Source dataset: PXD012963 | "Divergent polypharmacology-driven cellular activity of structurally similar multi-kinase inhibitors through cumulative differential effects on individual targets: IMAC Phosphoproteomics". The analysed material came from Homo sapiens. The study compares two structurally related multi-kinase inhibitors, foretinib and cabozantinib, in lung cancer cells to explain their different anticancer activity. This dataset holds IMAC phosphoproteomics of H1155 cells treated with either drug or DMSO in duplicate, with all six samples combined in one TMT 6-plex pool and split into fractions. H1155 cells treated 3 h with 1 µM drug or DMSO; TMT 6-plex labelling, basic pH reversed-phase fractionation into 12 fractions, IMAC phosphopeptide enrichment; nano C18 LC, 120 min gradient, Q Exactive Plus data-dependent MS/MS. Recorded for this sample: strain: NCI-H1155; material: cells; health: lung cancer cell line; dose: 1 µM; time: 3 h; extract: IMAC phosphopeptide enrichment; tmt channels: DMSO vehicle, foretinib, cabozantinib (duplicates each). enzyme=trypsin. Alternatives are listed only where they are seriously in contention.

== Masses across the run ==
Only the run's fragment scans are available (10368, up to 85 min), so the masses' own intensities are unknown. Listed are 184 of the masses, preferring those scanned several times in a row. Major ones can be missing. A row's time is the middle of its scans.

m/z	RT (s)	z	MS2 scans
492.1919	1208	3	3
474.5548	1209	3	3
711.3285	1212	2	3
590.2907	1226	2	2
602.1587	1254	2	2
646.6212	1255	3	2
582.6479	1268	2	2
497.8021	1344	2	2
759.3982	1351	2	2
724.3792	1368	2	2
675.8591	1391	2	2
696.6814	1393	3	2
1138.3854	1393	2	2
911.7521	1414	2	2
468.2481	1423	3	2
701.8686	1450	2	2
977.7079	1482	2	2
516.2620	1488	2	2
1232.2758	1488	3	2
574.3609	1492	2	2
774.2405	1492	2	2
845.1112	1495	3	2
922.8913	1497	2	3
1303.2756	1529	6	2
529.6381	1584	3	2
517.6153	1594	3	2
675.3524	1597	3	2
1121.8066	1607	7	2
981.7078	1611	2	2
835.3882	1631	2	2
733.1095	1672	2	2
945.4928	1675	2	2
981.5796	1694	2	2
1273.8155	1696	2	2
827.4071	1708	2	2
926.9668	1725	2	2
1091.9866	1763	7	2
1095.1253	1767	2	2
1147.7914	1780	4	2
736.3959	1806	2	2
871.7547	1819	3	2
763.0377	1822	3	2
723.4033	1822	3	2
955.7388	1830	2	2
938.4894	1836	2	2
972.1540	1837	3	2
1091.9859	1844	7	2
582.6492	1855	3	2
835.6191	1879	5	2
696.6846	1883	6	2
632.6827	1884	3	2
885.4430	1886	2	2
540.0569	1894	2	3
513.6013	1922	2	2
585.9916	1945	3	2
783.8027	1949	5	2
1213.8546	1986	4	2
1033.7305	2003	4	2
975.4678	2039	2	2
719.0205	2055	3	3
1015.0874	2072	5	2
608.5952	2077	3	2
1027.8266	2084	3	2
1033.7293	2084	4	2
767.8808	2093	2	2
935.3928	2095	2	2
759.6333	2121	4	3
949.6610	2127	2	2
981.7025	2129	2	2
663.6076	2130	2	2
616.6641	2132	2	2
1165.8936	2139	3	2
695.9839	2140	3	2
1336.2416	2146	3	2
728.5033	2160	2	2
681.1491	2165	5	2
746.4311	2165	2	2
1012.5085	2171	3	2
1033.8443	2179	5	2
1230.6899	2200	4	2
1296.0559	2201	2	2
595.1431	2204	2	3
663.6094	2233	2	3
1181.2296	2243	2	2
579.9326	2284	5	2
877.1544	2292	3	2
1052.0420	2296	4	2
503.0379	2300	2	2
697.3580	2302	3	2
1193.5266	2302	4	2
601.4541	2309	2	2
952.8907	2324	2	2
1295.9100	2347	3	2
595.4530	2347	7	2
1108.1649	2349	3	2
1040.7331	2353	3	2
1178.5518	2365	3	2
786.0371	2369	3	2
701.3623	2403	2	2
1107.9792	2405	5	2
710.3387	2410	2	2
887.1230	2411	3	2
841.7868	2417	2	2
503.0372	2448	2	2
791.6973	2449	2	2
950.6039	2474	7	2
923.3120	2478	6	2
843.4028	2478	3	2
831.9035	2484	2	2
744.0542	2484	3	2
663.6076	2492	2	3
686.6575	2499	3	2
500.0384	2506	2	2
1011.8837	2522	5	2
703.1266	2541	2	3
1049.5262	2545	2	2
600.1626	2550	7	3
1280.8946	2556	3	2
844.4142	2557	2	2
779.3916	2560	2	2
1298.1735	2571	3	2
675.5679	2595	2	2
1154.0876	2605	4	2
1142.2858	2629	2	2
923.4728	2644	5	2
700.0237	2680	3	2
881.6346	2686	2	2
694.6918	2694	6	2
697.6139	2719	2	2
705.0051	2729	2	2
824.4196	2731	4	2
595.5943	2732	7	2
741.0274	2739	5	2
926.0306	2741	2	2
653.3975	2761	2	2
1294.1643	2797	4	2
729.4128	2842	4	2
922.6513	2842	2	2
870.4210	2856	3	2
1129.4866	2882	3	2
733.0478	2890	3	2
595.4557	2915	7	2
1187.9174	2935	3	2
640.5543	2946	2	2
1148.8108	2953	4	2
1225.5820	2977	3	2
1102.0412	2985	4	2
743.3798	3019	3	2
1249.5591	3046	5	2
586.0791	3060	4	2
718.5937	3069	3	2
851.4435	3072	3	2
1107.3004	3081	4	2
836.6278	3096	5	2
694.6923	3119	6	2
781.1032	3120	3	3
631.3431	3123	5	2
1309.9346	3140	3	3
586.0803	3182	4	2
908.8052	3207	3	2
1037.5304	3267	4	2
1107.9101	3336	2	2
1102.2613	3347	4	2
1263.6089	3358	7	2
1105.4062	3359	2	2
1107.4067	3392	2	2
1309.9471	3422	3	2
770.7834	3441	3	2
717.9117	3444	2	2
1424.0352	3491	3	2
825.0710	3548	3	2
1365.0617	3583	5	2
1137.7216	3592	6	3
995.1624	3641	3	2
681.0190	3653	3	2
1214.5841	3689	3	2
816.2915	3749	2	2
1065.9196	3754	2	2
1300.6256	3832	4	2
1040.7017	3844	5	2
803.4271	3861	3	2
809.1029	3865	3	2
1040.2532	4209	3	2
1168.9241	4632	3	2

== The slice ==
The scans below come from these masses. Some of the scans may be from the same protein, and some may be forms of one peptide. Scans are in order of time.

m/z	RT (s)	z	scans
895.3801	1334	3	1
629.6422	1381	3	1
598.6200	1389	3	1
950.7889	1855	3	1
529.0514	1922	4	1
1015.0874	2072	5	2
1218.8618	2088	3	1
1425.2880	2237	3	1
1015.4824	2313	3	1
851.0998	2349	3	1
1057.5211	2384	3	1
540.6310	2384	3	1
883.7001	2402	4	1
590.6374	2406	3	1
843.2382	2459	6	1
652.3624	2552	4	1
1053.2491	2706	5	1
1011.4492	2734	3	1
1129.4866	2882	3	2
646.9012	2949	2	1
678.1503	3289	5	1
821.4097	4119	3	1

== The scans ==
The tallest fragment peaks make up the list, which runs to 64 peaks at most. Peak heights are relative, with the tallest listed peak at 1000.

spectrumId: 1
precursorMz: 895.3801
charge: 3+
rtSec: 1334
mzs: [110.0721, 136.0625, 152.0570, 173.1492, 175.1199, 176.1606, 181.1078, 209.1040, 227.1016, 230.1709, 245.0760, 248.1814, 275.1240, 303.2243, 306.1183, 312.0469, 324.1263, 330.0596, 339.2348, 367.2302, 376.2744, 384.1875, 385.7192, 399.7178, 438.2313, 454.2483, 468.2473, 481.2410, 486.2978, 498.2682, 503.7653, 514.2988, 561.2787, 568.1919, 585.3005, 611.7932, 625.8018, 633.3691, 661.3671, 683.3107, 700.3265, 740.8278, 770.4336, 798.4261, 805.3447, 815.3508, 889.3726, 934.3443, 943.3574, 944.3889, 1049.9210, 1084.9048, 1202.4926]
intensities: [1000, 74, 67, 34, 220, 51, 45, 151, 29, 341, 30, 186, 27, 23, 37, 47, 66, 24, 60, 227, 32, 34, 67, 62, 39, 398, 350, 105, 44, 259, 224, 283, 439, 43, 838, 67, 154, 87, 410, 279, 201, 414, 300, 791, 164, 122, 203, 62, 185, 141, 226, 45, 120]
Matched peaks: 175.1199: y1 +R, 498.2682: y4 +PPE, 585.3005: y5 +S, 700.3265: y6 +D, 815.3508: y7 +D, 944.3889: y8 +E, 1202.4926: y10 +EE, 367.2302: b1 +[+229.1629]-H, 514.2988: b2 +F, 661.3671: b3 +F, 798.4261: b4 +H, 399.7178: b4++, 468.2473: b5++ +H, 503.7653: b6++ +A, 561.2787: b7++ +D, 625.8018: b8++ +E, 683.3107: b9++ +D, 740.8278: b10++ +D, 805.3447: b11++ +E, 384.1875: y3-NH3, 481.2410: y4-NH3, 934.3443: y16-NH3++, 339.2348: a1, 486.2978: a2, 633.3691: a3, 770.4336: a4, 181.1078: internal HA-CO, 209.1040: internal HA, 227.1016: internal PE, 245.0760: internal DE, 275.1240: internal HH, 110.0721: imm. H, 230.1709: whole tag
Possible identities: {"[+229.1629]-HFFHHADEDDEEEDDSPPER at M+2": "high"}
Source protein: Inositol hexakisphosphate and diphosphoinositol-pentakisphosphate kinase 2 (PPIP5K2, O43314)

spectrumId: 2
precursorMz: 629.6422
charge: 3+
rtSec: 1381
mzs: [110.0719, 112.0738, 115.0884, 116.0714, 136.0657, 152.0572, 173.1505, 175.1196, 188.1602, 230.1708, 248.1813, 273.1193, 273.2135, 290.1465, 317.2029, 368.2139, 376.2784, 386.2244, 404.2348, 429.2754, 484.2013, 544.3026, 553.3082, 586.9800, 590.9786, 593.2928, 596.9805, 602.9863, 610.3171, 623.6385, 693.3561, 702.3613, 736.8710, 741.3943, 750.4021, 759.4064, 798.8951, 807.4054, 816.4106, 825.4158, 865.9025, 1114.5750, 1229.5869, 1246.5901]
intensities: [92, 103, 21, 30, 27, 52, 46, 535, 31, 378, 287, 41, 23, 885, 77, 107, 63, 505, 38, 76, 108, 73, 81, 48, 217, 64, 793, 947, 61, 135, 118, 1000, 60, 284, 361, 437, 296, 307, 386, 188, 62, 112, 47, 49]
Matched peaks: 175.1196: y1 +R, 290.1465: y2 +D, 610.3171: y8++, 702.3613: y10++ +PS, 317.2029: b1 +[+229.1629]-S, 484.2013: b2 +S[+79.9663], 593.2928: b6++, 273.1193: y2-NH3, 693.3561: y10-H2O++, 736.8710: y11-H3PO4++, 386.2244: b2-H3PO4, 544.3026: b6-H3PO4++, 750.4021: b10-H3PO4++, 596.9805: precursor-H3PO4+++, 623.6385: precursor-H2O+++, 230.1708: whole tag
Possible identities: {"[+229.1629]-SS[+79.9663]PSK[+229.1629]C[+57.0215]PSLDDR": "fairly high", "[+229.1629]-SSPS[+79.9663]K[+229.1629]C[+57.0215]PSLDDR": "very low"}
These differ only in where the modification sits.
Source protein: Breast cancer type 1 susceptibility protein (BRCA1, P38398)

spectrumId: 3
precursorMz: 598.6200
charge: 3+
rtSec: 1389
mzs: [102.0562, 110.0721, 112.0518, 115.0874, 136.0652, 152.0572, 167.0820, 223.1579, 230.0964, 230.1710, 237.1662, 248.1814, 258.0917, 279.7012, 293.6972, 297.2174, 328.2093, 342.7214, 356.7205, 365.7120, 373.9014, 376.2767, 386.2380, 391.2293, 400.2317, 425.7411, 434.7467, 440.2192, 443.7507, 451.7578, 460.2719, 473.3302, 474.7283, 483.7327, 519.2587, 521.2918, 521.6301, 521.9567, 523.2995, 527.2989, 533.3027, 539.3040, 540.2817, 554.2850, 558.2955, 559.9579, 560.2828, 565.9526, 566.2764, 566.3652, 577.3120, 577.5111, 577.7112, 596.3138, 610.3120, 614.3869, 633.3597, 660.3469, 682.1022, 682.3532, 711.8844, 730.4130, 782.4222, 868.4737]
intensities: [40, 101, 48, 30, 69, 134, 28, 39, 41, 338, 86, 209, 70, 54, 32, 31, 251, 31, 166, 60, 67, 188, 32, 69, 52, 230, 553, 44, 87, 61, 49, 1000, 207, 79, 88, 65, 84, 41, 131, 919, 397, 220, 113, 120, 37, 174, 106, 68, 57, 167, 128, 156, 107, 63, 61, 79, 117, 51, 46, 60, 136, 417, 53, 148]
Matched peaks: 376.2767: y1 +K[+229.1629], 473.3302: y2 +P, 237.1662: y2++, 633.3597: y3 +C[+57.0215], 730.4130: y4 +P, 365.7120: y4++, 293.6972: b3++ +[+229.1629]-RSL, 328.2093: b4-H3PO4++, 356.7205: b5-H3PO4++, 400.2317: b6-H3PO4++, 440.2192: b6-H2O++, 483.7327: b7-H3PO4++, 565.9526: precursor-H3PO4+++, 230.1710: whole tag
Possible identities: {"[+229.1629]-RSLS[+79.9663]GSS[+79.9663]PC[+57.0215]PK[+229.1629]": "low", "[+229.1629]-RSLS[+79.9663]GS[+79.9663]SPC[+57.0215]PK[+229.1629]": "very low"}
These differ only in where the modification sits.
Source protein: Serine/arginine repetitive matrix protein 2 (SRRM2, Q9UQ35)

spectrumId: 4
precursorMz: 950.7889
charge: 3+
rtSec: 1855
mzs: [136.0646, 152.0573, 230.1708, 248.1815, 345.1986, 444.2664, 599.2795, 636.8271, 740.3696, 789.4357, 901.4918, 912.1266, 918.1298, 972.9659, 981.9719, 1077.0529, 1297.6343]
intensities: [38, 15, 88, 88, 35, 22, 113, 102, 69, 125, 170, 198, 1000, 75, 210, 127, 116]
Matched peaks: 599.2795: y5, 740.3696: y11++, 981.9719: y15++, 345.1986: b1 +[+229.1629]-D, 444.2664: b2 +V, 972.9659: y15-H2O++, 789.4357: b5-H3PO4, 636.8271: b9-H3PO4++, 1077.0529: b15-H3PO4++, 230.1708: whole tag
Possible identities: {"[+229.1629]-DVYLS[+79.9663]PRDDGYSTK[+229.1629]DSYSSR at M+1": "fairly high"}
Source protein: RNA-binding motif protein, X chromosome (RBMX, P38159) (or a close relative)

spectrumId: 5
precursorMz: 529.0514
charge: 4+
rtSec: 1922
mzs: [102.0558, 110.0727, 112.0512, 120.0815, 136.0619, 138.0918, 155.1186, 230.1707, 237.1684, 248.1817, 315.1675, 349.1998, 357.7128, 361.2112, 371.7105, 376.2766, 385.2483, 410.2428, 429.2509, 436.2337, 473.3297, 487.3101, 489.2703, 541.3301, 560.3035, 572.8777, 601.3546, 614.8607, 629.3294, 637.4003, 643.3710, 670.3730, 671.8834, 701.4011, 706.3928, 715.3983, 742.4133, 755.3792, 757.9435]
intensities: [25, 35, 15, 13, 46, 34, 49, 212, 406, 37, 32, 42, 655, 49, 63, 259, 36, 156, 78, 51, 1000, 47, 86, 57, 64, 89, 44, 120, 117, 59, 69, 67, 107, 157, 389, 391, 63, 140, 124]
Matched peaks: 376.2766: y1 +K[+229.1629], 473.3297: y2 +P, 237.1684: y2++, 572.8777: y7++, 637.4003: y8++ +E, 361.2112: b1 +[+229.1629]-M, 489.2703: b2 +Q, 560.3035: b3 +A, 629.3294: b4-H3PO4, 742.4133: b5-H3PO4, 614.8607: b7-H3PO4++, 643.3710: b8-H3PO4++, 671.8834: b9-H3PO4++, 715.3983: b10-H3PO4++, 755.3792: b10-H2O++, 315.1675: internal GGSL, 487.3101: internal EK[+229.1629], 601.3546: internal EK[+229.1629]GG, 102.0558: imm. E, 230.1707: whole tag
Possible identities: {"[+229.1629]-MQAS[+79.9663]IEK[+229.1629]GGSLPK[+229.1629]": "high"}
Source protein: Nucleophosmin (NPM1, P06748)

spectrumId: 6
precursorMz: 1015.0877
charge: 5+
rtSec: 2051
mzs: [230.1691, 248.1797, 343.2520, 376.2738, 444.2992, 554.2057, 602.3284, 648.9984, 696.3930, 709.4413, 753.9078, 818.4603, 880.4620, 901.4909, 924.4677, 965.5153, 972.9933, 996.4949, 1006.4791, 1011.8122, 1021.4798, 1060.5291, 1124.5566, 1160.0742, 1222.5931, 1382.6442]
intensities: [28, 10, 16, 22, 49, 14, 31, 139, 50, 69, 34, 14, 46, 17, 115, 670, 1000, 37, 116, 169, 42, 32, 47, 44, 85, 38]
Matched peaks: 376.2738: y1 +K[+229.1629], 818.4603: y6, 696.3930: y9++ +SK[+229.1629]E, 753.9078: y10++ +D, 924.4677: y13++ +PED, 972.9933: y14++ +P, 648.9984: y14+++, 602.3284: b4, 901.4909: b6 +WI, 880.4620: b11++, 1060.5291: b15++, 1124.5566: b16++ +Q, 1160.0742: b17++ +A, 1382.6442: b21++, 554.2057: internal PPEDD, 230.1691: whole tag
Possible identities: {"[+229.1629]-AVSDWIDEQEK[+229.1629]GSSEQAESDNM[+15.9949]DVPPEDDSK[+229.1629]EGAGEQK[+229.1629] at M+2": "fairly high"}
Source protein: Interleukin enhancer-binding factor 3 (ILF3, Q12906)

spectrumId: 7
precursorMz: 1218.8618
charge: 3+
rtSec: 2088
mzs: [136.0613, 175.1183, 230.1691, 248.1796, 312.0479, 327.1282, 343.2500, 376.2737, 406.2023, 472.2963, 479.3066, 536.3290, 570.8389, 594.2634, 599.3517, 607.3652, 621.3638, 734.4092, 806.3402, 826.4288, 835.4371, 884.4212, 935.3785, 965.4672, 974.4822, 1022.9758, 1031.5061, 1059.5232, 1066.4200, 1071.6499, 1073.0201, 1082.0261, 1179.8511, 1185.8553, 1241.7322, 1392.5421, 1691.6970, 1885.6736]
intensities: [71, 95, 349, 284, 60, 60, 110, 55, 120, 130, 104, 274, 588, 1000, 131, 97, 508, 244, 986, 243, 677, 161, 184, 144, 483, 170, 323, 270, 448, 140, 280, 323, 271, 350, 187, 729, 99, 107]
Matched peaks: 175.1183: y1 +R, 406.2023: y4 +GSS, 594.2634: y6 +GM, 806.3402: y8 +PD, 935.3785: y9 +E, 1066.4200: y10 +M, 1392.5421: y13 +PND, 343.2500: b1 +[+229.1629]-L, 472.2963: b2 +E, 479.3066: b4++ +K[+229.1629]Q, 1071.6499: b5 +N, 536.3290: b5++, 884.4212: b11++, 570.8389: b6-H3PO4++, 621.3638: b7-H3PO4++, 734.4092: b9-H3PO4++, 835.4371: b11-H3PO4++, 974.4822: b13-H3PO4++, 1031.5061: b14-H3PO4++, 1082.0261: b15-H3PO4++, 327.1282: internal PND, 230.1691: whole tag
Possible identities: {"[+229.1629]-LEK[+229.1629]QNS[+79.9663]TPESDYDNTPNDMEPDGMGSSR at M+2": "medium", "[+229.1629]-LEK[+229.1629]QNST[+79.9663]PESDYDNTPNDMEPDGMGSSR at M+2": "very low"}
These differ only in where the modification sits.
Source protein: Isoform 10 of ARF GTPase-activating protein GIT2 (GIT2, Q14161-10) (or a close relative)

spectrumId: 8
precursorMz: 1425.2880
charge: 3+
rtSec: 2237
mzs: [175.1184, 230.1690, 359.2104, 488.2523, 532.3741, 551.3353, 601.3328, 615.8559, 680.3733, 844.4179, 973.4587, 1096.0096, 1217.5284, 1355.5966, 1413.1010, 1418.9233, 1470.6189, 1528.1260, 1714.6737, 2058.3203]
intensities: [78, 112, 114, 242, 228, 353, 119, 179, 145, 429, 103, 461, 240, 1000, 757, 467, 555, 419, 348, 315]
Matched peaks: 175.1184: y1 +R, 532.3741: y2 +K[+229.1629], 551.3353: y8++, 615.8559: y9++ +E, 680.3733: y10++ +E, 1096.0096: y17++, 359.2104: b1 +[+229.1629]-E, 488.2523: b2 +E, 601.3328: b3 +I, 844.4179: b5 +QD, 973.4587: b6 +E, 1217.5284: b8 +ED, 230.1690: whole tag
Possible identities: {"[+229.1629]-EEIQDEEDDDDYVEEGEEEEEEEEGGLRGEK[+229.1629]R at M+1": "fairly high"}
Source protein: Acidic leucine-rich nuclear phosphoprotein 32 family member E (ANP32E, Q9BTT0)

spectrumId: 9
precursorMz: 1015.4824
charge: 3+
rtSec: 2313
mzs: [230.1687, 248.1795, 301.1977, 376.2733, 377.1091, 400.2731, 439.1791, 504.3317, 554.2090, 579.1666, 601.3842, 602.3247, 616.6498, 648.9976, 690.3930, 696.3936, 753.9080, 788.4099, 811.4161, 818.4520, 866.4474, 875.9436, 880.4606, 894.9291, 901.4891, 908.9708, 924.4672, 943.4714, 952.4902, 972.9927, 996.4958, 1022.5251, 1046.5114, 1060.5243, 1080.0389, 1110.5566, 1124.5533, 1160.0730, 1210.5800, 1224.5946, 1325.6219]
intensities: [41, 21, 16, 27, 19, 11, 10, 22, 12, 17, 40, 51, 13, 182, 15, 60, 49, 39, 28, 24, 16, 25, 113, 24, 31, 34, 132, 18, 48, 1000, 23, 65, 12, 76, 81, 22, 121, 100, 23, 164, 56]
Matched peaks: 376.2733: y1 +K[+229.1629], 504.3317: y2 +Q, 690.3930: y4 +GE, 818.4520: y6 +GA, 696.3936: y9++ +SK[+229.1629]E, 753.9080: y10++ +D, 811.4161: y11++ +D, 875.9436: y12++ +E, 924.4672: y13++ +P, 972.9927: y14++ +P, 1022.5251: y15++ +V, 1080.0389: y16++ +D, 439.1791: internal PPED, 554.2090: internal PPEDD, 230.1687: whole tag
Possible identities: {"[+229.1629]-ES[+79.9663]DNMDVPPEDDSK[+229.1629]EGAGEQK[+229.1629]": "high"}
Source protein: Interleukin enhancer-binding factor 3 (ILF3, Q12906)

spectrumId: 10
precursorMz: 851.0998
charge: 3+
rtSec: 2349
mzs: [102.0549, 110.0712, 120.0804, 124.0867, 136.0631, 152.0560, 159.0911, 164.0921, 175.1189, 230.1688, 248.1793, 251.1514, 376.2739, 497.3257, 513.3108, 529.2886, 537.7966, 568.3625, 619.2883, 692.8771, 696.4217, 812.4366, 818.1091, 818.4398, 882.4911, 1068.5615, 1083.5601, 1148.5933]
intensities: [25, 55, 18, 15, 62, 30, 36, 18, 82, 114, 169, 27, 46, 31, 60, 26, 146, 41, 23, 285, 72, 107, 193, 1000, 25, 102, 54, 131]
Matched peaks: 175.1189: y1 +R, 513.3108: y4 +PQL, 537.7966: y9++, 497.3257: b3 +[+229.1629]-GPI, 568.3625: b4 +A, 696.4217: b5 +Q, 882.4911: b6 +W, 1068.5615: b8 +AD, 529.2886: y9-NH3++, 692.8771: y13-H3PO4++, 1083.5601: y20-H3PO4++, 818.1091: precursor-H3PO4+++, 110.0712: imm. H, 159.0911: imm. W, 230.1688: whole tag, 818.4398: precursor-H3PO4+++ iso1
Possible identities: {"[+229.1629]-GPIAQWADGAIS[+79.9663]PNGHRPQLR at M+1": "fairly high"}
Source protein: WASH complex subunit 2A (WASHC2A, Q641Q2) (or a close relative)

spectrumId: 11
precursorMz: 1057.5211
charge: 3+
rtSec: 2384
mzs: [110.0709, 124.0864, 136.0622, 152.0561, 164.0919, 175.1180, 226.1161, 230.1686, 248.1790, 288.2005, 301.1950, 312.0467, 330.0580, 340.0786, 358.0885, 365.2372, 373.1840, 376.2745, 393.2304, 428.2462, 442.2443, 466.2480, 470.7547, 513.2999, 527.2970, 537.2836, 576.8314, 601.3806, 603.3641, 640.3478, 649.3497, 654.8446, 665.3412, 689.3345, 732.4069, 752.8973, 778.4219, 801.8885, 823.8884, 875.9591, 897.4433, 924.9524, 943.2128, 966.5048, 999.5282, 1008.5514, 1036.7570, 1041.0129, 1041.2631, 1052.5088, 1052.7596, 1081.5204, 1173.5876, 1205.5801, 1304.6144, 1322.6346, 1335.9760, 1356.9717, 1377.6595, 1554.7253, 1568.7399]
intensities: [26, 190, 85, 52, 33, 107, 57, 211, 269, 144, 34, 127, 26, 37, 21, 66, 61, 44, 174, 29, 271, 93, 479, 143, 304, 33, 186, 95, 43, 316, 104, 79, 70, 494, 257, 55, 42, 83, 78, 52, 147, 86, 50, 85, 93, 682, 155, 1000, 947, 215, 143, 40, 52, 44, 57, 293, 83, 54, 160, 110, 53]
Matched peaks: 175.1180: y1 +R, 466.2480: y4 +PGH, 537.2836: y5 +A, 665.3412: y7 +GA, 778.4219: y8 +L, 966.5048: y10 +TS, 1081.5204: y11 +D, 1322.6346: y14 +GPS, 897.4433: y18++, 1173.5876: y24++, 1052.5088: b9, 1377.6595: b12 +PLD, 689.3345: b12++, 801.8885: b14++ +PQ, 924.9524: b16++ +FV, 1304.6144: y14-H2O, 513.2999: b3-NH3, 640.3478: b12-H3PO4++, 752.8973: b14-H3PO4++, 875.9591: b16-H3PO4++, 226.1161: internal APG, 373.1840: internal PQF, 110.0709: imm. H, 230.1686: whole tag
Possible identities: {"[+229.1629]-RGSGS[+79.9663]ALGGPLDPQFVGPSDTSLGAAPGHR": "low", "[+229.1629]-RGS[+79.9663]GSALGGPLDPQFVGPSDTSLGAAPGHR": "very low"}
These differ only in where the modification sits.
Source protein: FYVE, RhoGEF and PH domain-containing protein 1 (FGD1, P98174)

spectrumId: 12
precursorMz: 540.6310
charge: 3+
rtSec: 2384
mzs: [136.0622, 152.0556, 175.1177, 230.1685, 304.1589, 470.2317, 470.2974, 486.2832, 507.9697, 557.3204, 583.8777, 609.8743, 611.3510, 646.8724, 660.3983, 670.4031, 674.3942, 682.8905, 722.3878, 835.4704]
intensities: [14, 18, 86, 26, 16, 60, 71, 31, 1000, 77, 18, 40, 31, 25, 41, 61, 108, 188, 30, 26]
Matched peaks: 175.1177: y1 +R, 304.1589: y2 +E, 486.2832: b4, 557.3204: b5 +A, 670.4031: b6 +L, 470.2974: b8++ +LR, 470.2317: y4-H3PO4, 611.3510: y12-H3PO4++, 609.8743: b11-H3PO4++, 674.3942: b12-H3PO4++, 507.9697: precursor-H3PO4+++, 230.1685: whole tag
Possible identities: {"[+229.1629]-AGAGALLRLPS[+79.9663]ER": "high"}
Source protein: Peripherin (PRPH, P41219)

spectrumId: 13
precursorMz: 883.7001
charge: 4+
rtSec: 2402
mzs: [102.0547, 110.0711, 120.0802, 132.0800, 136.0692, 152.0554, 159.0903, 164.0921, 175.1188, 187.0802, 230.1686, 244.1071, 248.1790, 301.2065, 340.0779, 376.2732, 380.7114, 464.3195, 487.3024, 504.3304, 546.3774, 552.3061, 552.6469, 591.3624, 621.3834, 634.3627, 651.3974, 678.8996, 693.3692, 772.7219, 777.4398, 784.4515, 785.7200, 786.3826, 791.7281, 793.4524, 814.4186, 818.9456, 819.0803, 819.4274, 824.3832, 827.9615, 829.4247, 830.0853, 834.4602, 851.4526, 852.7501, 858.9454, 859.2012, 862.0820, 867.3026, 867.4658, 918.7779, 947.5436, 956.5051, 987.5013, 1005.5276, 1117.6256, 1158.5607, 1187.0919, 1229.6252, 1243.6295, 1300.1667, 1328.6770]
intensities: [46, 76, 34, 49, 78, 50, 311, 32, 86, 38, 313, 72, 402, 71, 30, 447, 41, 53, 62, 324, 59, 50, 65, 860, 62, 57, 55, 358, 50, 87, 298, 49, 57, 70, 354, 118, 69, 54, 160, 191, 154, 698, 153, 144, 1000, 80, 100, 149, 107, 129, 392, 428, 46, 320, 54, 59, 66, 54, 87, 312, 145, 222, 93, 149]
Matched peaks: 376.2732: y1 +K[+229.1629], 504.3304: y2 +Q, 591.3624: y3 +S, 777.4398: y4 +W, 834.4602: y5 +G, 947.5436: y6 +L, 621.3834: b8++, 678.8996: b9++ +D, 793.4524: b11++ +TQ, 824.3832: b19+++, 862.0820: b20+++ +L, 918.7779: b22+++ +LG, 487.3024: y2-NH3, 380.7114: y4-NH3++, 784.4515: b11-H2O++, 827.9615: b12-H3PO4++, 1187.0919: b19-H3PO4++, 1243.6295: b20-H3PO4++, 1300.1667: b21-H3PO4++, 1328.6770: b22-H3PO4++, 858.9454: precursor-H3PO4++++, 244.1071: internal GW, 102.0547: imm. E, 159.0903: imm. W, 230.1686: whole tag, 859.2012: precursor-H3PO4++++ iso1
Possible identities: {"[+229.1629]-RGAGAELK[+229.1629]DTQS[+79.9663]PSTC[+57.0215]SEGLLGWSQK[+229.1629] at M+1": "fairly high"}
Source protein: 182 kDa tankyrase-1-binding protein (TNKS1BP1, Q9C0C2)

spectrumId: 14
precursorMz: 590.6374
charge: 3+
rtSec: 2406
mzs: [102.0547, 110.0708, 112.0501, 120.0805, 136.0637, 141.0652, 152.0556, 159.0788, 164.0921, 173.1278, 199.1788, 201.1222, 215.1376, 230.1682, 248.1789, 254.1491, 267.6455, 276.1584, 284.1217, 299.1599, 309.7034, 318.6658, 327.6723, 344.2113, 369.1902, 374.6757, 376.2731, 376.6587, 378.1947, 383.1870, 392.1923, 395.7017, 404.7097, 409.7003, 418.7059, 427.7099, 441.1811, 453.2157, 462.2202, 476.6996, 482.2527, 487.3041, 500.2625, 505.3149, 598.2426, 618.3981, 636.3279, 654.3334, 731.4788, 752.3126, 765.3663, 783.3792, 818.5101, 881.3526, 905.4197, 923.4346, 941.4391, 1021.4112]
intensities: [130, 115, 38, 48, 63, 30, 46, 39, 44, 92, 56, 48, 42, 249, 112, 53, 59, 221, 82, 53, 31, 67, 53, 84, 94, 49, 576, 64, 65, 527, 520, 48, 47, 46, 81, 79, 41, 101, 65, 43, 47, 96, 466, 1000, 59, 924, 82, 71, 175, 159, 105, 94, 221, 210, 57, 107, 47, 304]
Matched peaks: 376.2731: y1 +K[+229.1629], 505.3149: y2 +E, 618.3981: y3 +L, 309.7034: y3++, 731.4788: y4 +L, 818.5101: y5 +S, 344.2113: b1 +[+229.1629]-N, 598.2426: b3 +SS[+79.9663], 752.3126: b5 +PG, 881.3526: b6 +E, 487.3041: y2-H2O, 500.2625: b3-H3PO4, 654.3334: b5-H3PO4, 783.3792: b6-H3PO4, 941.4391: b8-H3PO4, 1021.4112: b8-H2O, 173.1278: internal SL-CO, 201.1222: internal SL, 284.1217: internal PGE, 102.0547: imm. E, 230.1682: whole tag
Possible identities: {"[+229.1629]-NSS[+79.9663]PGEASLLEK[+229.1629]": "medium", "[+229.1629]-NS[+79.9663]SPGEASLLEK[+229.1629]": "very low"}
These differ only in where the modification sits.
Source protein: Nucleolar protein 8 (NOL8, Q76FK4)

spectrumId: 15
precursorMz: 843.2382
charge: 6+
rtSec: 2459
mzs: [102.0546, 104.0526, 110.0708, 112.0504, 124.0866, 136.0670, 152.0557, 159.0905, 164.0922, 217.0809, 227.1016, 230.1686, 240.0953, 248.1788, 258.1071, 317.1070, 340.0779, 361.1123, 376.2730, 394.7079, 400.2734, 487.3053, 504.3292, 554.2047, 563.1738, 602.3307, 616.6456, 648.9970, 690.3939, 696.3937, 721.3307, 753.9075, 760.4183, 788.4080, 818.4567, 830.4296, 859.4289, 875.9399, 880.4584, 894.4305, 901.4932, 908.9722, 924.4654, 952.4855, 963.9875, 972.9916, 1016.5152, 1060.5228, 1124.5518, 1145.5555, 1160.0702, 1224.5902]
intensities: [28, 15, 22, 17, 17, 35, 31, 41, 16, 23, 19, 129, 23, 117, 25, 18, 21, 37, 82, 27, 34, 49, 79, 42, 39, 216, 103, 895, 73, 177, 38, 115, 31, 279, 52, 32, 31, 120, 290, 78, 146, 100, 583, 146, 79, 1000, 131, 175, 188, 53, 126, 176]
Matched peaks: 376.2730: y1 +K[+229.1629], 504.3292: y2 +Q, 690.3939: y4 +GE, 818.4567: y6 +GA, 696.3937: y9++ +SK[+229.1629]E, 753.9075: y10++ +D, 875.9399: y12++ +ED, 924.4654: y13++ +P, 616.6456: y13+++, 972.9916: y14++ +P, 648.9970: y14+++, 400.2734: b2 +[+229.1629]-AV, 487.3053: b3 +S, 602.3307: b4 +D, 788.4080: b5 +W, 901.4932: b6 +I, 1016.5152: b7 +D, 1145.5555: b8 +E, 880.4584: b11++ +QEK[+229.1629], 908.9722: b12++ +G, 952.4855: b13++ +S, 1060.5228: b15++ +SE, 1124.5518: b16++ +Q, 1160.0702: b17++ +A, 1224.5902: b18++ +E, 963.9875: y14-H2O++, 760.4183: a5, 217.0809: internal SE, 227.1016: internal PE, 240.0953: internal EQ-H2O, 258.1071: internal EQ, 317.1070: internal SDN, 361.1123: internal DNM, 554.2047: internal PPEDD, 102.0546: imm. E, 104.0526: imm. M, 159.0905: imm. W, 230.1686: whole tag
Possible identities: {"[+229.1629]-AVSDWIDEQEK[+229.1629]GSSEQAESDNMDVPPEDDSK[+229.1629]EGAGEQK[+229.1629] at M+1": "low", "[+229.1629]-AVSDWIDEQEK[+229.1629]GSSEQAESDN[+0.9840]MDVPPEDDSK[+229.1629]EGAGEQK[+229.1629]": "very low"}
Either deamidation, or the instrument picked a heavier isotope.
Source protein: Interleukin enhancer-binding factor 3 (ILF3, Q12906)

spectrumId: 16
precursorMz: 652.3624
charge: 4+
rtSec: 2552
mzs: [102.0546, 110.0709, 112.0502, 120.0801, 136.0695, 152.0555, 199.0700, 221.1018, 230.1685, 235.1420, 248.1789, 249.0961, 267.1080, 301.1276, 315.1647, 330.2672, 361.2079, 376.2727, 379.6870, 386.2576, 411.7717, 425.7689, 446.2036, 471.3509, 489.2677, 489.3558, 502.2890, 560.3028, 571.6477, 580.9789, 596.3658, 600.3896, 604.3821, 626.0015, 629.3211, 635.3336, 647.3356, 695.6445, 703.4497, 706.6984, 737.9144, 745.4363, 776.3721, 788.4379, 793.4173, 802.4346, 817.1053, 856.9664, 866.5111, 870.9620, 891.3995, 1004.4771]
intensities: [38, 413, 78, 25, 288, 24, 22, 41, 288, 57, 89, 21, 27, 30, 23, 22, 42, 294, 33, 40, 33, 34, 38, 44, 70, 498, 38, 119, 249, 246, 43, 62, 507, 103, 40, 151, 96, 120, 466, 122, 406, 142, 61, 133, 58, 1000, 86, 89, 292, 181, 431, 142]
Matched peaks: 376.2727: y1 +K[+229.1629], 489.3558: y2 +L, 604.3821: y3 +D, 703.4497: y4 +V, 866.5111: y5 +Y, 502.2890: y6++ +H, 745.4363: y8++ +K[+229.1629]E, 361.2079: b1 +[+229.1629]-M, 489.2677: b2 +Q, 560.3028: b3 +A, 647.3356: b4 +S, 776.3721: b5 +E, 891.3995: b6 +D, 1004.4771: b7 +L, 737.9144: b9++ +LK[+229.1629], 802.4346: b10++ +E, 870.9620: b11++ +H, 580.9789: b11+++, 635.3336: b12+++ +Y, 706.6984: b14+++ +VD, 629.3211: b4-H2O, 249.0961: internal EH-H2O, 267.1080: internal EH, 301.1276: internal HY, 600.3896: internal LK[+229.1629]E, 102.0546: imm. E, 110.0709: imm. H, 230.1685: whole tag
Possible identities: {"[+229.1629]-MQASEDLLK[+229.1629]EHYVDLK[+229.1629]": "high"}
Source protein: Isoform 3 of Nucleoside diphosphate kinase B (NME2, P22392-2) (or a close relative)

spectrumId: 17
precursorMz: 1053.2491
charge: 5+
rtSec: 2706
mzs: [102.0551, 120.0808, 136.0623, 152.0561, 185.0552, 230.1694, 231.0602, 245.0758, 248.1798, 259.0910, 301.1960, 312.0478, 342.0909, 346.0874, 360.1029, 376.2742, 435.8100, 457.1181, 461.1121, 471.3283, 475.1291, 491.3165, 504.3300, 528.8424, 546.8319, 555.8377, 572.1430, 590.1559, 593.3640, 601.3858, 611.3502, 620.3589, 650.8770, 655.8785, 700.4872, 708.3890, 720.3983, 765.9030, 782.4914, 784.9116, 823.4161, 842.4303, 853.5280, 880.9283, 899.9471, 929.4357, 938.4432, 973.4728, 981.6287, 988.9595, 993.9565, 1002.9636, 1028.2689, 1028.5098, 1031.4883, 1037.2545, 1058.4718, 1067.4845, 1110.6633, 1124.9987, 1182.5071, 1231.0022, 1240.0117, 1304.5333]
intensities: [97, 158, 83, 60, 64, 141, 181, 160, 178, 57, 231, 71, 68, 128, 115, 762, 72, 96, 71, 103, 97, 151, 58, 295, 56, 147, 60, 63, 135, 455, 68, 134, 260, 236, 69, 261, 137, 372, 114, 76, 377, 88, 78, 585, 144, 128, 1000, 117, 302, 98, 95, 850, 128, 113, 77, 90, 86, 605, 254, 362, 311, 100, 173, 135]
Matched peaks: 376.2742: y1 +K[+229.1629], 435.8100: b4++, 471.3283: b5++ +A, 528.8424: b6++ +D, 593.3640: b7++ +E, 650.8770: b8++ +D, 708.3890: b9++ +D, 765.9030: b10++ +D, 823.4161: b11++ +D, 880.9283: b12++ +D, 938.4432: b13++ +D, 1002.9636: b14++ +E, 1067.4845: b15++ +E, 1124.9987: b16++ +D, 1182.5071: b17++ +D, 1304.5333: b19++ +DE, 929.4357: b13-H2O++, 993.9565: b14-H2O++, 1058.4718: b15-H2O++, 231.0602: internal DD, 245.0758: internal DE, 259.0910: internal EE, 342.0909: internal DED-H2O, 346.0874: internal DDD, 360.1029: internal DED, 461.1121: internal DDDD, 475.1291: internal DEDD, 102.0551: imm. E, 120.0808: imm. F, 230.1694: whole tag
Possible identities: {"[+229.1629]-VK[+229.1629]LAADEDDDDDDEEDDDEDDDDDDFDDEEAEEK[+229.1629]APVK[+229.1629]": "fairly high"}
Source protein: Nucleophosmin (NPM1, P06748)

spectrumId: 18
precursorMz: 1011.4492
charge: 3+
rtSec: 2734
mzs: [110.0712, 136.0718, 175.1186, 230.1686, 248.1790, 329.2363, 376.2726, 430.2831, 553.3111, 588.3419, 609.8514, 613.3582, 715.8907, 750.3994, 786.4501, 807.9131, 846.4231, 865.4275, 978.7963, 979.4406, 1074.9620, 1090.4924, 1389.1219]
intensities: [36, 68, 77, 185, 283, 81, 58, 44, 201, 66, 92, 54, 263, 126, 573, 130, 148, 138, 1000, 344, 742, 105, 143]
Matched peaks: 175.1186: y1 +R, 588.3419: y5, 846.4231: y7 +EE, 1090.4924: y9 +ED, 329.2363: b1 +[+229.1629]-V, 430.2831: b2 +T, 786.4501: b5 +LQD, 553.3111: b7++ +YR, 609.8514: b8++ +L, 715.8907: b10++ +PD, 1074.9620: y18-H3PO4++, 750.3994: b11-H3PO4++, 807.9131: b12-H3PO4++, 865.4275: b13-H3PO4++, 978.7963: precursor-H3PO4+++, 230.1686: whole tag
Possible identities: {"[+229.1629]-VTLQDYRLPDS[+79.9663]DDDEDEETAIQR": "high"}
Source protein: Abscission/NoCut checkpoint regulator (ZFYVE19, Q96K21)

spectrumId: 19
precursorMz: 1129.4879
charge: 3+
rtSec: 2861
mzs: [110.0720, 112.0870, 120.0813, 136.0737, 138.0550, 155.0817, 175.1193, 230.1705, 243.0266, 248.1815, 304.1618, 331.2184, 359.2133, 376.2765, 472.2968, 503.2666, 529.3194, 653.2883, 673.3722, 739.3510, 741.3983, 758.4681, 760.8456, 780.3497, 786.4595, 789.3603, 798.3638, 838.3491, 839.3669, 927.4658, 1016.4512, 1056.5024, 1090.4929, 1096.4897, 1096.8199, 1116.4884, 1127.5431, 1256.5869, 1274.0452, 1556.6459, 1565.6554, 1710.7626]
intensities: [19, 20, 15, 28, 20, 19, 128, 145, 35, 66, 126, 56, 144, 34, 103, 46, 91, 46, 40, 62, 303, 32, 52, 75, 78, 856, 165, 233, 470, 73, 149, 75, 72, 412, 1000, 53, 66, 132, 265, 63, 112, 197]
Matched peaks: 175.1193: y1 +R, 304.1618: y2 +E, 653.2883: y5 +GYE, 839.3669: y6 +W, 838.3491: y13++, 359.2133: b1 +[+229.1629]-E, 472.2968: b2 +L, 529.3194: b3 +G, 741.3983: b5 +PD, 927.4658: b7 +GE, 1056.5024: b8 +E, 1127.5431: b9 +A, 1256.5869: b10 +E, 1710.7626: b16, 1274.0452: b23++, 760.8456: y12-H3PO4++, 789.3603: y13-H3PO4++, 1016.4512: y19-H3PO4++, 1116.4884: y21-H3PO4++, 331.2184: a1, 1096.4897: precursor-H3PO4+++, 155.0817: internal GP, 112.0870: imm. R-NH3, 120.0813: imm. F, 136.0737: imm. Y, 230.1705: whole tag, 1096.8199: precursor-H3PO4+++ iso1
Possible identities: {"[+229.1629]-ELGPDGEEAEGPGAGDGPPRS[+79.9663]FDWGYEER at M+1": "high"}
Source protein: Negative elongation factor E (NELFE, P18615)

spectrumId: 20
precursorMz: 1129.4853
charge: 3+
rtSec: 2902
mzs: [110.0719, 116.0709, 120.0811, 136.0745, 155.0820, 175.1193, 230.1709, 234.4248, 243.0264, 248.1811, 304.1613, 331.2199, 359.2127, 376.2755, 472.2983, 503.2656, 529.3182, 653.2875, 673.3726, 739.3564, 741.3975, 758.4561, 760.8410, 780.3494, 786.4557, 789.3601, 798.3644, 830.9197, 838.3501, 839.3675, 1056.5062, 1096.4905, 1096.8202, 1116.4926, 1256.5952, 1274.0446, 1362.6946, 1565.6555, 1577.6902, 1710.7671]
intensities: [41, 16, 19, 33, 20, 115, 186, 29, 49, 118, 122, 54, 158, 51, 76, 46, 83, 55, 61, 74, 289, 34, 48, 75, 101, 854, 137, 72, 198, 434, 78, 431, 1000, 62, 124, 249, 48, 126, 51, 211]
Matched peaks: 175.1193: y1 +R, 304.1613: y2 +E, 653.2875: y5 +GYE, 839.3675: y6 +W, 838.3501: y13++, 359.2127: b1 +[+229.1629]-E, 472.2983: b2 +L, 529.3182: b3 +G, 741.3975: b5 +PD, 1056.5062: b8 +GEE, 1256.5952: b10 +AE, 1710.7671: b16, 1274.0446: b23++, 760.8410: y12-H3PO4++, 789.3601: y13-H3PO4++, 1116.4926: y21-H3PO4++, 331.2199: a1, 1096.4905: precursor-H3PO4+++, 155.0820: internal GP, 120.0811: imm. F, 136.0745: imm. Y, 230.1709: whole tag, 1096.8202: precursor-H3PO4+++ iso1
Possible identities: {"[+229.1629]-ELGPDGEEAEGPGAGDGPPRS[+79.9663]FDWGYEER at M+1": "fairly high"}
Source protein: Negative elongation factor E (NELFE, P18615)

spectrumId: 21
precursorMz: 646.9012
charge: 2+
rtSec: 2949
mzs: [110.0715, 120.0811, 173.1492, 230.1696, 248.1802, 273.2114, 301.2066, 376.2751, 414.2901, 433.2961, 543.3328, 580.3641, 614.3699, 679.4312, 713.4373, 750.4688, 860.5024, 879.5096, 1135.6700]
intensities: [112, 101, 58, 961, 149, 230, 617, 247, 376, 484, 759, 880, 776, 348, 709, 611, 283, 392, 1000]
Matched peaks: 376.2751: y1 +K[+229.1629], 433.2961: y2 +G, 580.3641: y3 +F, 679.4312: y4 +V, 750.4688: y5 +A, 879.5096: y6 +E, 301.2066: b1 +[+229.1629]-A, 414.2901: b2 +L, 543.3328: b3 +E, 614.3699: b4 +A, 713.4373: b5 +V, 860.5024: b6 +F, 273.2114: a1, 120.0811: imm. F, 230.1696: whole tag
Possible identities: {"[+229.1629]-ALEAVFGK[+229.1629]": "high"}
Source protein: RNA-binding motif protein, X chromosome (RBMX, P38159)

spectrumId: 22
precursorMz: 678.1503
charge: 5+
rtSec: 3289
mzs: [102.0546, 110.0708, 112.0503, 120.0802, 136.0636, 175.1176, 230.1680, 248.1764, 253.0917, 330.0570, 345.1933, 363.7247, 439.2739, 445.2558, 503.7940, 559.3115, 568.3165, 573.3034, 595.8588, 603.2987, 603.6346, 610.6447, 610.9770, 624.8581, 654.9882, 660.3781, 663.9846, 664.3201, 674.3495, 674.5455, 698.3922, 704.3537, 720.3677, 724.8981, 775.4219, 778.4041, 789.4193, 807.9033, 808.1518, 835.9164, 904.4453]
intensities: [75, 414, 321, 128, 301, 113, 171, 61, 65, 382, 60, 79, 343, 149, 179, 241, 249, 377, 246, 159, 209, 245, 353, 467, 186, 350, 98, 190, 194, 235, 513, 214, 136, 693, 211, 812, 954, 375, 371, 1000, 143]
Matched peaks: 175.1176: y1 +R, 439.2739: y5++, 503.7940: y6++ +E, 568.3165: y7++ +E, 624.8581: y8++ +L, 698.3922: y9++ +F, 778.4041: y10++ +C[+57.0215], 835.9164: y11++ +D, 904.4453: y12++ +H, 603.2987: y12+++, 345.1933: b1 +[+229.1629]-D, 573.3034: b3 +ID, 720.3677: b4 +F, 595.8588: b6++ +LK[+229.1629], 660.3781: b7++ +E, 724.8981: b8++ +E, 789.4193: b9++ +E, 610.6447: b11+++ +HD, 663.9846: b12+++ +C[+57.0215], 559.3115: y7-H2O++, 674.3495: precursor-NH3^5, 253.0917: internal HD, 102.0546: imm. E, 110.0708: imm. H, 120.0802: imm. F, 230.1680: whole tag, 603.6346: y12+++ iso1, 610.9770: b11+++ iso1, 664.3201: b12+++ iso1, 674.5455: precursor-NH3^5 iso1
Possible identities: {"[+229.1629]-DIDFLK[+229.1629]EEEHDC[+57.0215]FLEEIMTK[+229.1629]R at M+2": "high"}
Source protein: Inosine-5'-monophosphate dehydrogenase 2 (IMPDH2, P12268)

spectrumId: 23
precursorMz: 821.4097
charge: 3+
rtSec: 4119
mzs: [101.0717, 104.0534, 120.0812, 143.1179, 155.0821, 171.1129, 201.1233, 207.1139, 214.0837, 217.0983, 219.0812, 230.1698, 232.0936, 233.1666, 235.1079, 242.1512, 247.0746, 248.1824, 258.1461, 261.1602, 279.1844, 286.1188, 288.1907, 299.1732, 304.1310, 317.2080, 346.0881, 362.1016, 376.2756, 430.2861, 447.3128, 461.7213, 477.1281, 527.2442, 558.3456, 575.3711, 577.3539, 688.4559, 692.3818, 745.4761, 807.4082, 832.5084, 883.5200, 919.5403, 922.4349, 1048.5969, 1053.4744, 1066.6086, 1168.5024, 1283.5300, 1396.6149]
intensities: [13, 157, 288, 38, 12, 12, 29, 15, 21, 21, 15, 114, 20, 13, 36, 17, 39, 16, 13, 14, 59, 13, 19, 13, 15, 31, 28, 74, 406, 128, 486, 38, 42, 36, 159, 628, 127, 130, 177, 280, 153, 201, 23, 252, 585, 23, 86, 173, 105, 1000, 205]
Matched peaks: 376.2756: y1 +K[+229.1629], 447.3128: y2 +A, 575.3711: y3 +Q, 288.1907: y3++, 688.4559: y4 +I, 745.4761: y5 +G, 832.5084: y6 +S, 919.5403: y7 +S, 1066.6086: y8 +F, 430.2861: b2 +[+229.1629]-SI, 577.3539: b3 +F, 692.3818: b4 +D, 807.4082: b5 +D, 922.4349: b6 +D, 1053.4744: b7 +M, 1168.5024: b8 +D, 1283.5300: b9 +D, 1396.6149: b10 +I, 558.3456: y3-NH3, 1048.5969: y8-H2O, 143.1179: internal GI-CO, 171.1129: internal GI, 207.1139: internal FS-CO, 214.0837: internal SSG-H2O, 217.0983: internal FS-H2O, 219.0812: internal DM-CO, 232.0936: internal SSG, 233.1666: internal IF-CO, 235.1079: internal FS, 242.1512: internal IQ, 247.0746: internal DM, 258.1461: internal SGI, 261.1602: internal IF, 299.1732: internal GIQ, 346.0881: internal DDD, 362.1016: internal DDM, 477.1281: internal DDDM, 101.0717: imm. Q, 104.0534: imm. M, 120.0812: imm. F, 230.1698: whole tag
Possible identities: {"[+229.1629]-SIFDDDMDDIFSSGIQAK[+229.1629]": "high"}
Source protein: WASH complex subunit 2A (WASHC2A, Q641Q2)

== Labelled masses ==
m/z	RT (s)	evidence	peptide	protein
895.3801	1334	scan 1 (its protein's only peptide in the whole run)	[+229.1629]-HFFHHADEDDEEEDDSPPER at M+2	PPIP5K2 (rests on one peptide)
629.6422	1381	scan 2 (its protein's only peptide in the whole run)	[+229.1629]-SS[+79.9663]PSK[+229.1629]C[+57.0215]PSLDDR (site uncertain)	BRCA1 (rests on one peptide)
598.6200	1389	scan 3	[+229.1629]-RSLS[+79.9663]GSS[+79.9663]PC[+57.0215]PK[+229.1629] (site uncertain)	SRRM2
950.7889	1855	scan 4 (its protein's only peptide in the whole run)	[+229.1629]-DVYLS[+79.9663]PRDDGYSTK[+229.1629]DSYSSR at M+1	RBMX (or a close relative) (rests on one peptide)
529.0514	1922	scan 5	[+229.1629]-MQAS[+79.9663]IEK[+229.1629]GGSLPK[+229.1629]	NPM1
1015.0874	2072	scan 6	[+229.1629]-AVSDWIDEQEK[+229.1629]GSSEQAESDNM[+15.9949]DVPPEDDSK[+229.1629]EGAGEQK[+229.1629] at M+2	ILF3
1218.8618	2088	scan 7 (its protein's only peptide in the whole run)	[+229.1629]-LEK[+229.1629]QNS[+79.9663]TPESDYDNTPNDMEPDGMGSSR at M+2 (site uncertain)	GIT2 (or a close relative) (rests on one peptide)
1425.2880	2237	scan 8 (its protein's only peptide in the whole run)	[+229.1629]-EEIQDEEDDDDYVEEGEEEEEEEEGGLRGEK[+229.1629]R at M+1	ANP32E (rests on one peptide)
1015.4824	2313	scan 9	[+229.1629]-ES[+79.9663]DNMDVPPEDDSK[+229.1629]EGAGEQK[+229.1629]	ILF3
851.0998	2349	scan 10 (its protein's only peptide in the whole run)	[+229.1629]-GPIAQWADGAIS[+79.9663]PNGHRPQLR at M+1	WASHC2A (or a close relative) (rests on one peptide)
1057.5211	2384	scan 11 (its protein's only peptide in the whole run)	[+229.1629]-RGSGS[+79.9663]ALGGPLDPQFVGPSDTSLGAAPGHR (site uncertain)	FGD1 (rests on one peptide)
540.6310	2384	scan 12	[+229.1629]-AGAGALLRLPS[+79.9663]ER	PRPH
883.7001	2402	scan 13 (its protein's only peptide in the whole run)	[+229.1629]-RGAGAELK[+229.1629]DTQS[+79.9663]PSTC[+57.0215]SEGLLGWSQK[+229.1629] at M+1	TNKS1BP1 (rests on one peptide)
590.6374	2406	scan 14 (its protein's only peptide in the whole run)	[+229.1629]-NSS[+79.9663]PGEASLLEK[+229.1629] (site uncertain)	NOL8 (rests on one peptide)
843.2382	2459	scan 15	[+229.1629]-AVSDWIDEQEK[+229.1629]GSSEQAESDNMDVPPEDDSK[+229.1629]EGAGEQK[+229.1629] at M+1 (uncertain)	ILF3
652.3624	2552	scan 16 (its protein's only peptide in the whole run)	[+229.1629]-MQASEDLLK[+229.1629]EHYVDLK[+229.1629]	NME2 (or a close relative) (rests on one peptide)
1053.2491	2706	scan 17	[+229.1629]-VK[+229.1629]LAADEDDDDDDEEDDDEDDDDDDFDDEEAEEK[+229.1629]APVK[+229.1629]	NPM1
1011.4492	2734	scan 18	[+229.1629]-VTLQDYRLPDS[+79.9663]DDDEDEETAIQR	ZFYVE19
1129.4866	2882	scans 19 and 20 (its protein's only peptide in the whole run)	[+229.1629]-ELGPDGEEAEGPGAGDGPPRS[+79.9663]FDWGYEER at M+1	NELFE (rests on one peptide)
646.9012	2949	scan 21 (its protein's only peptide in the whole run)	[+229.1629]-ALEAVFGK[+229.1629]	RBMX (rests on one peptide)
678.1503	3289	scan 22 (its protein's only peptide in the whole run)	[+229.1629]-DIDFLK[+229.1629]EEEHDC[+57.0215]FLEEIMTK[+229.1629]R at M+2	IMPDH2 (rests on one peptide)
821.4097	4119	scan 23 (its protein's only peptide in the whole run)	[+229.1629]-SIFDDDMDDIFSSGIQAK[+229.1629]	WASHC2A (rests on one peptide)

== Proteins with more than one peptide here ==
- Scans 4 and 21: 2 peptides of RNA-binding motif protein, X chromosome (RBMX, P38159). These scans cover residues 23-30 and 204-223 of its 391 residues. 1 of the peptides could also come from a close relative.
- Scans 5 and 17: 2 peptides of Nucleophosmin (NPM1, P06748). These scans cover residues 156-193 and 251-263 of its 294 residues.
- Scans 6, 9 and 15: 2 peptides of Interleukin enhancer-binding factor 3 (ILF3, Q12906). These scans cover residues 44-81 of its 894 residues.
- Scans 10 and 23: 2 peptides of WASH complex subunit 2A (WASHC2A, Q641Q2). These scans cover residues 1064-1084 and 1289-1306 of its 1341 residues. 1 of the peptides could also come from a close relative.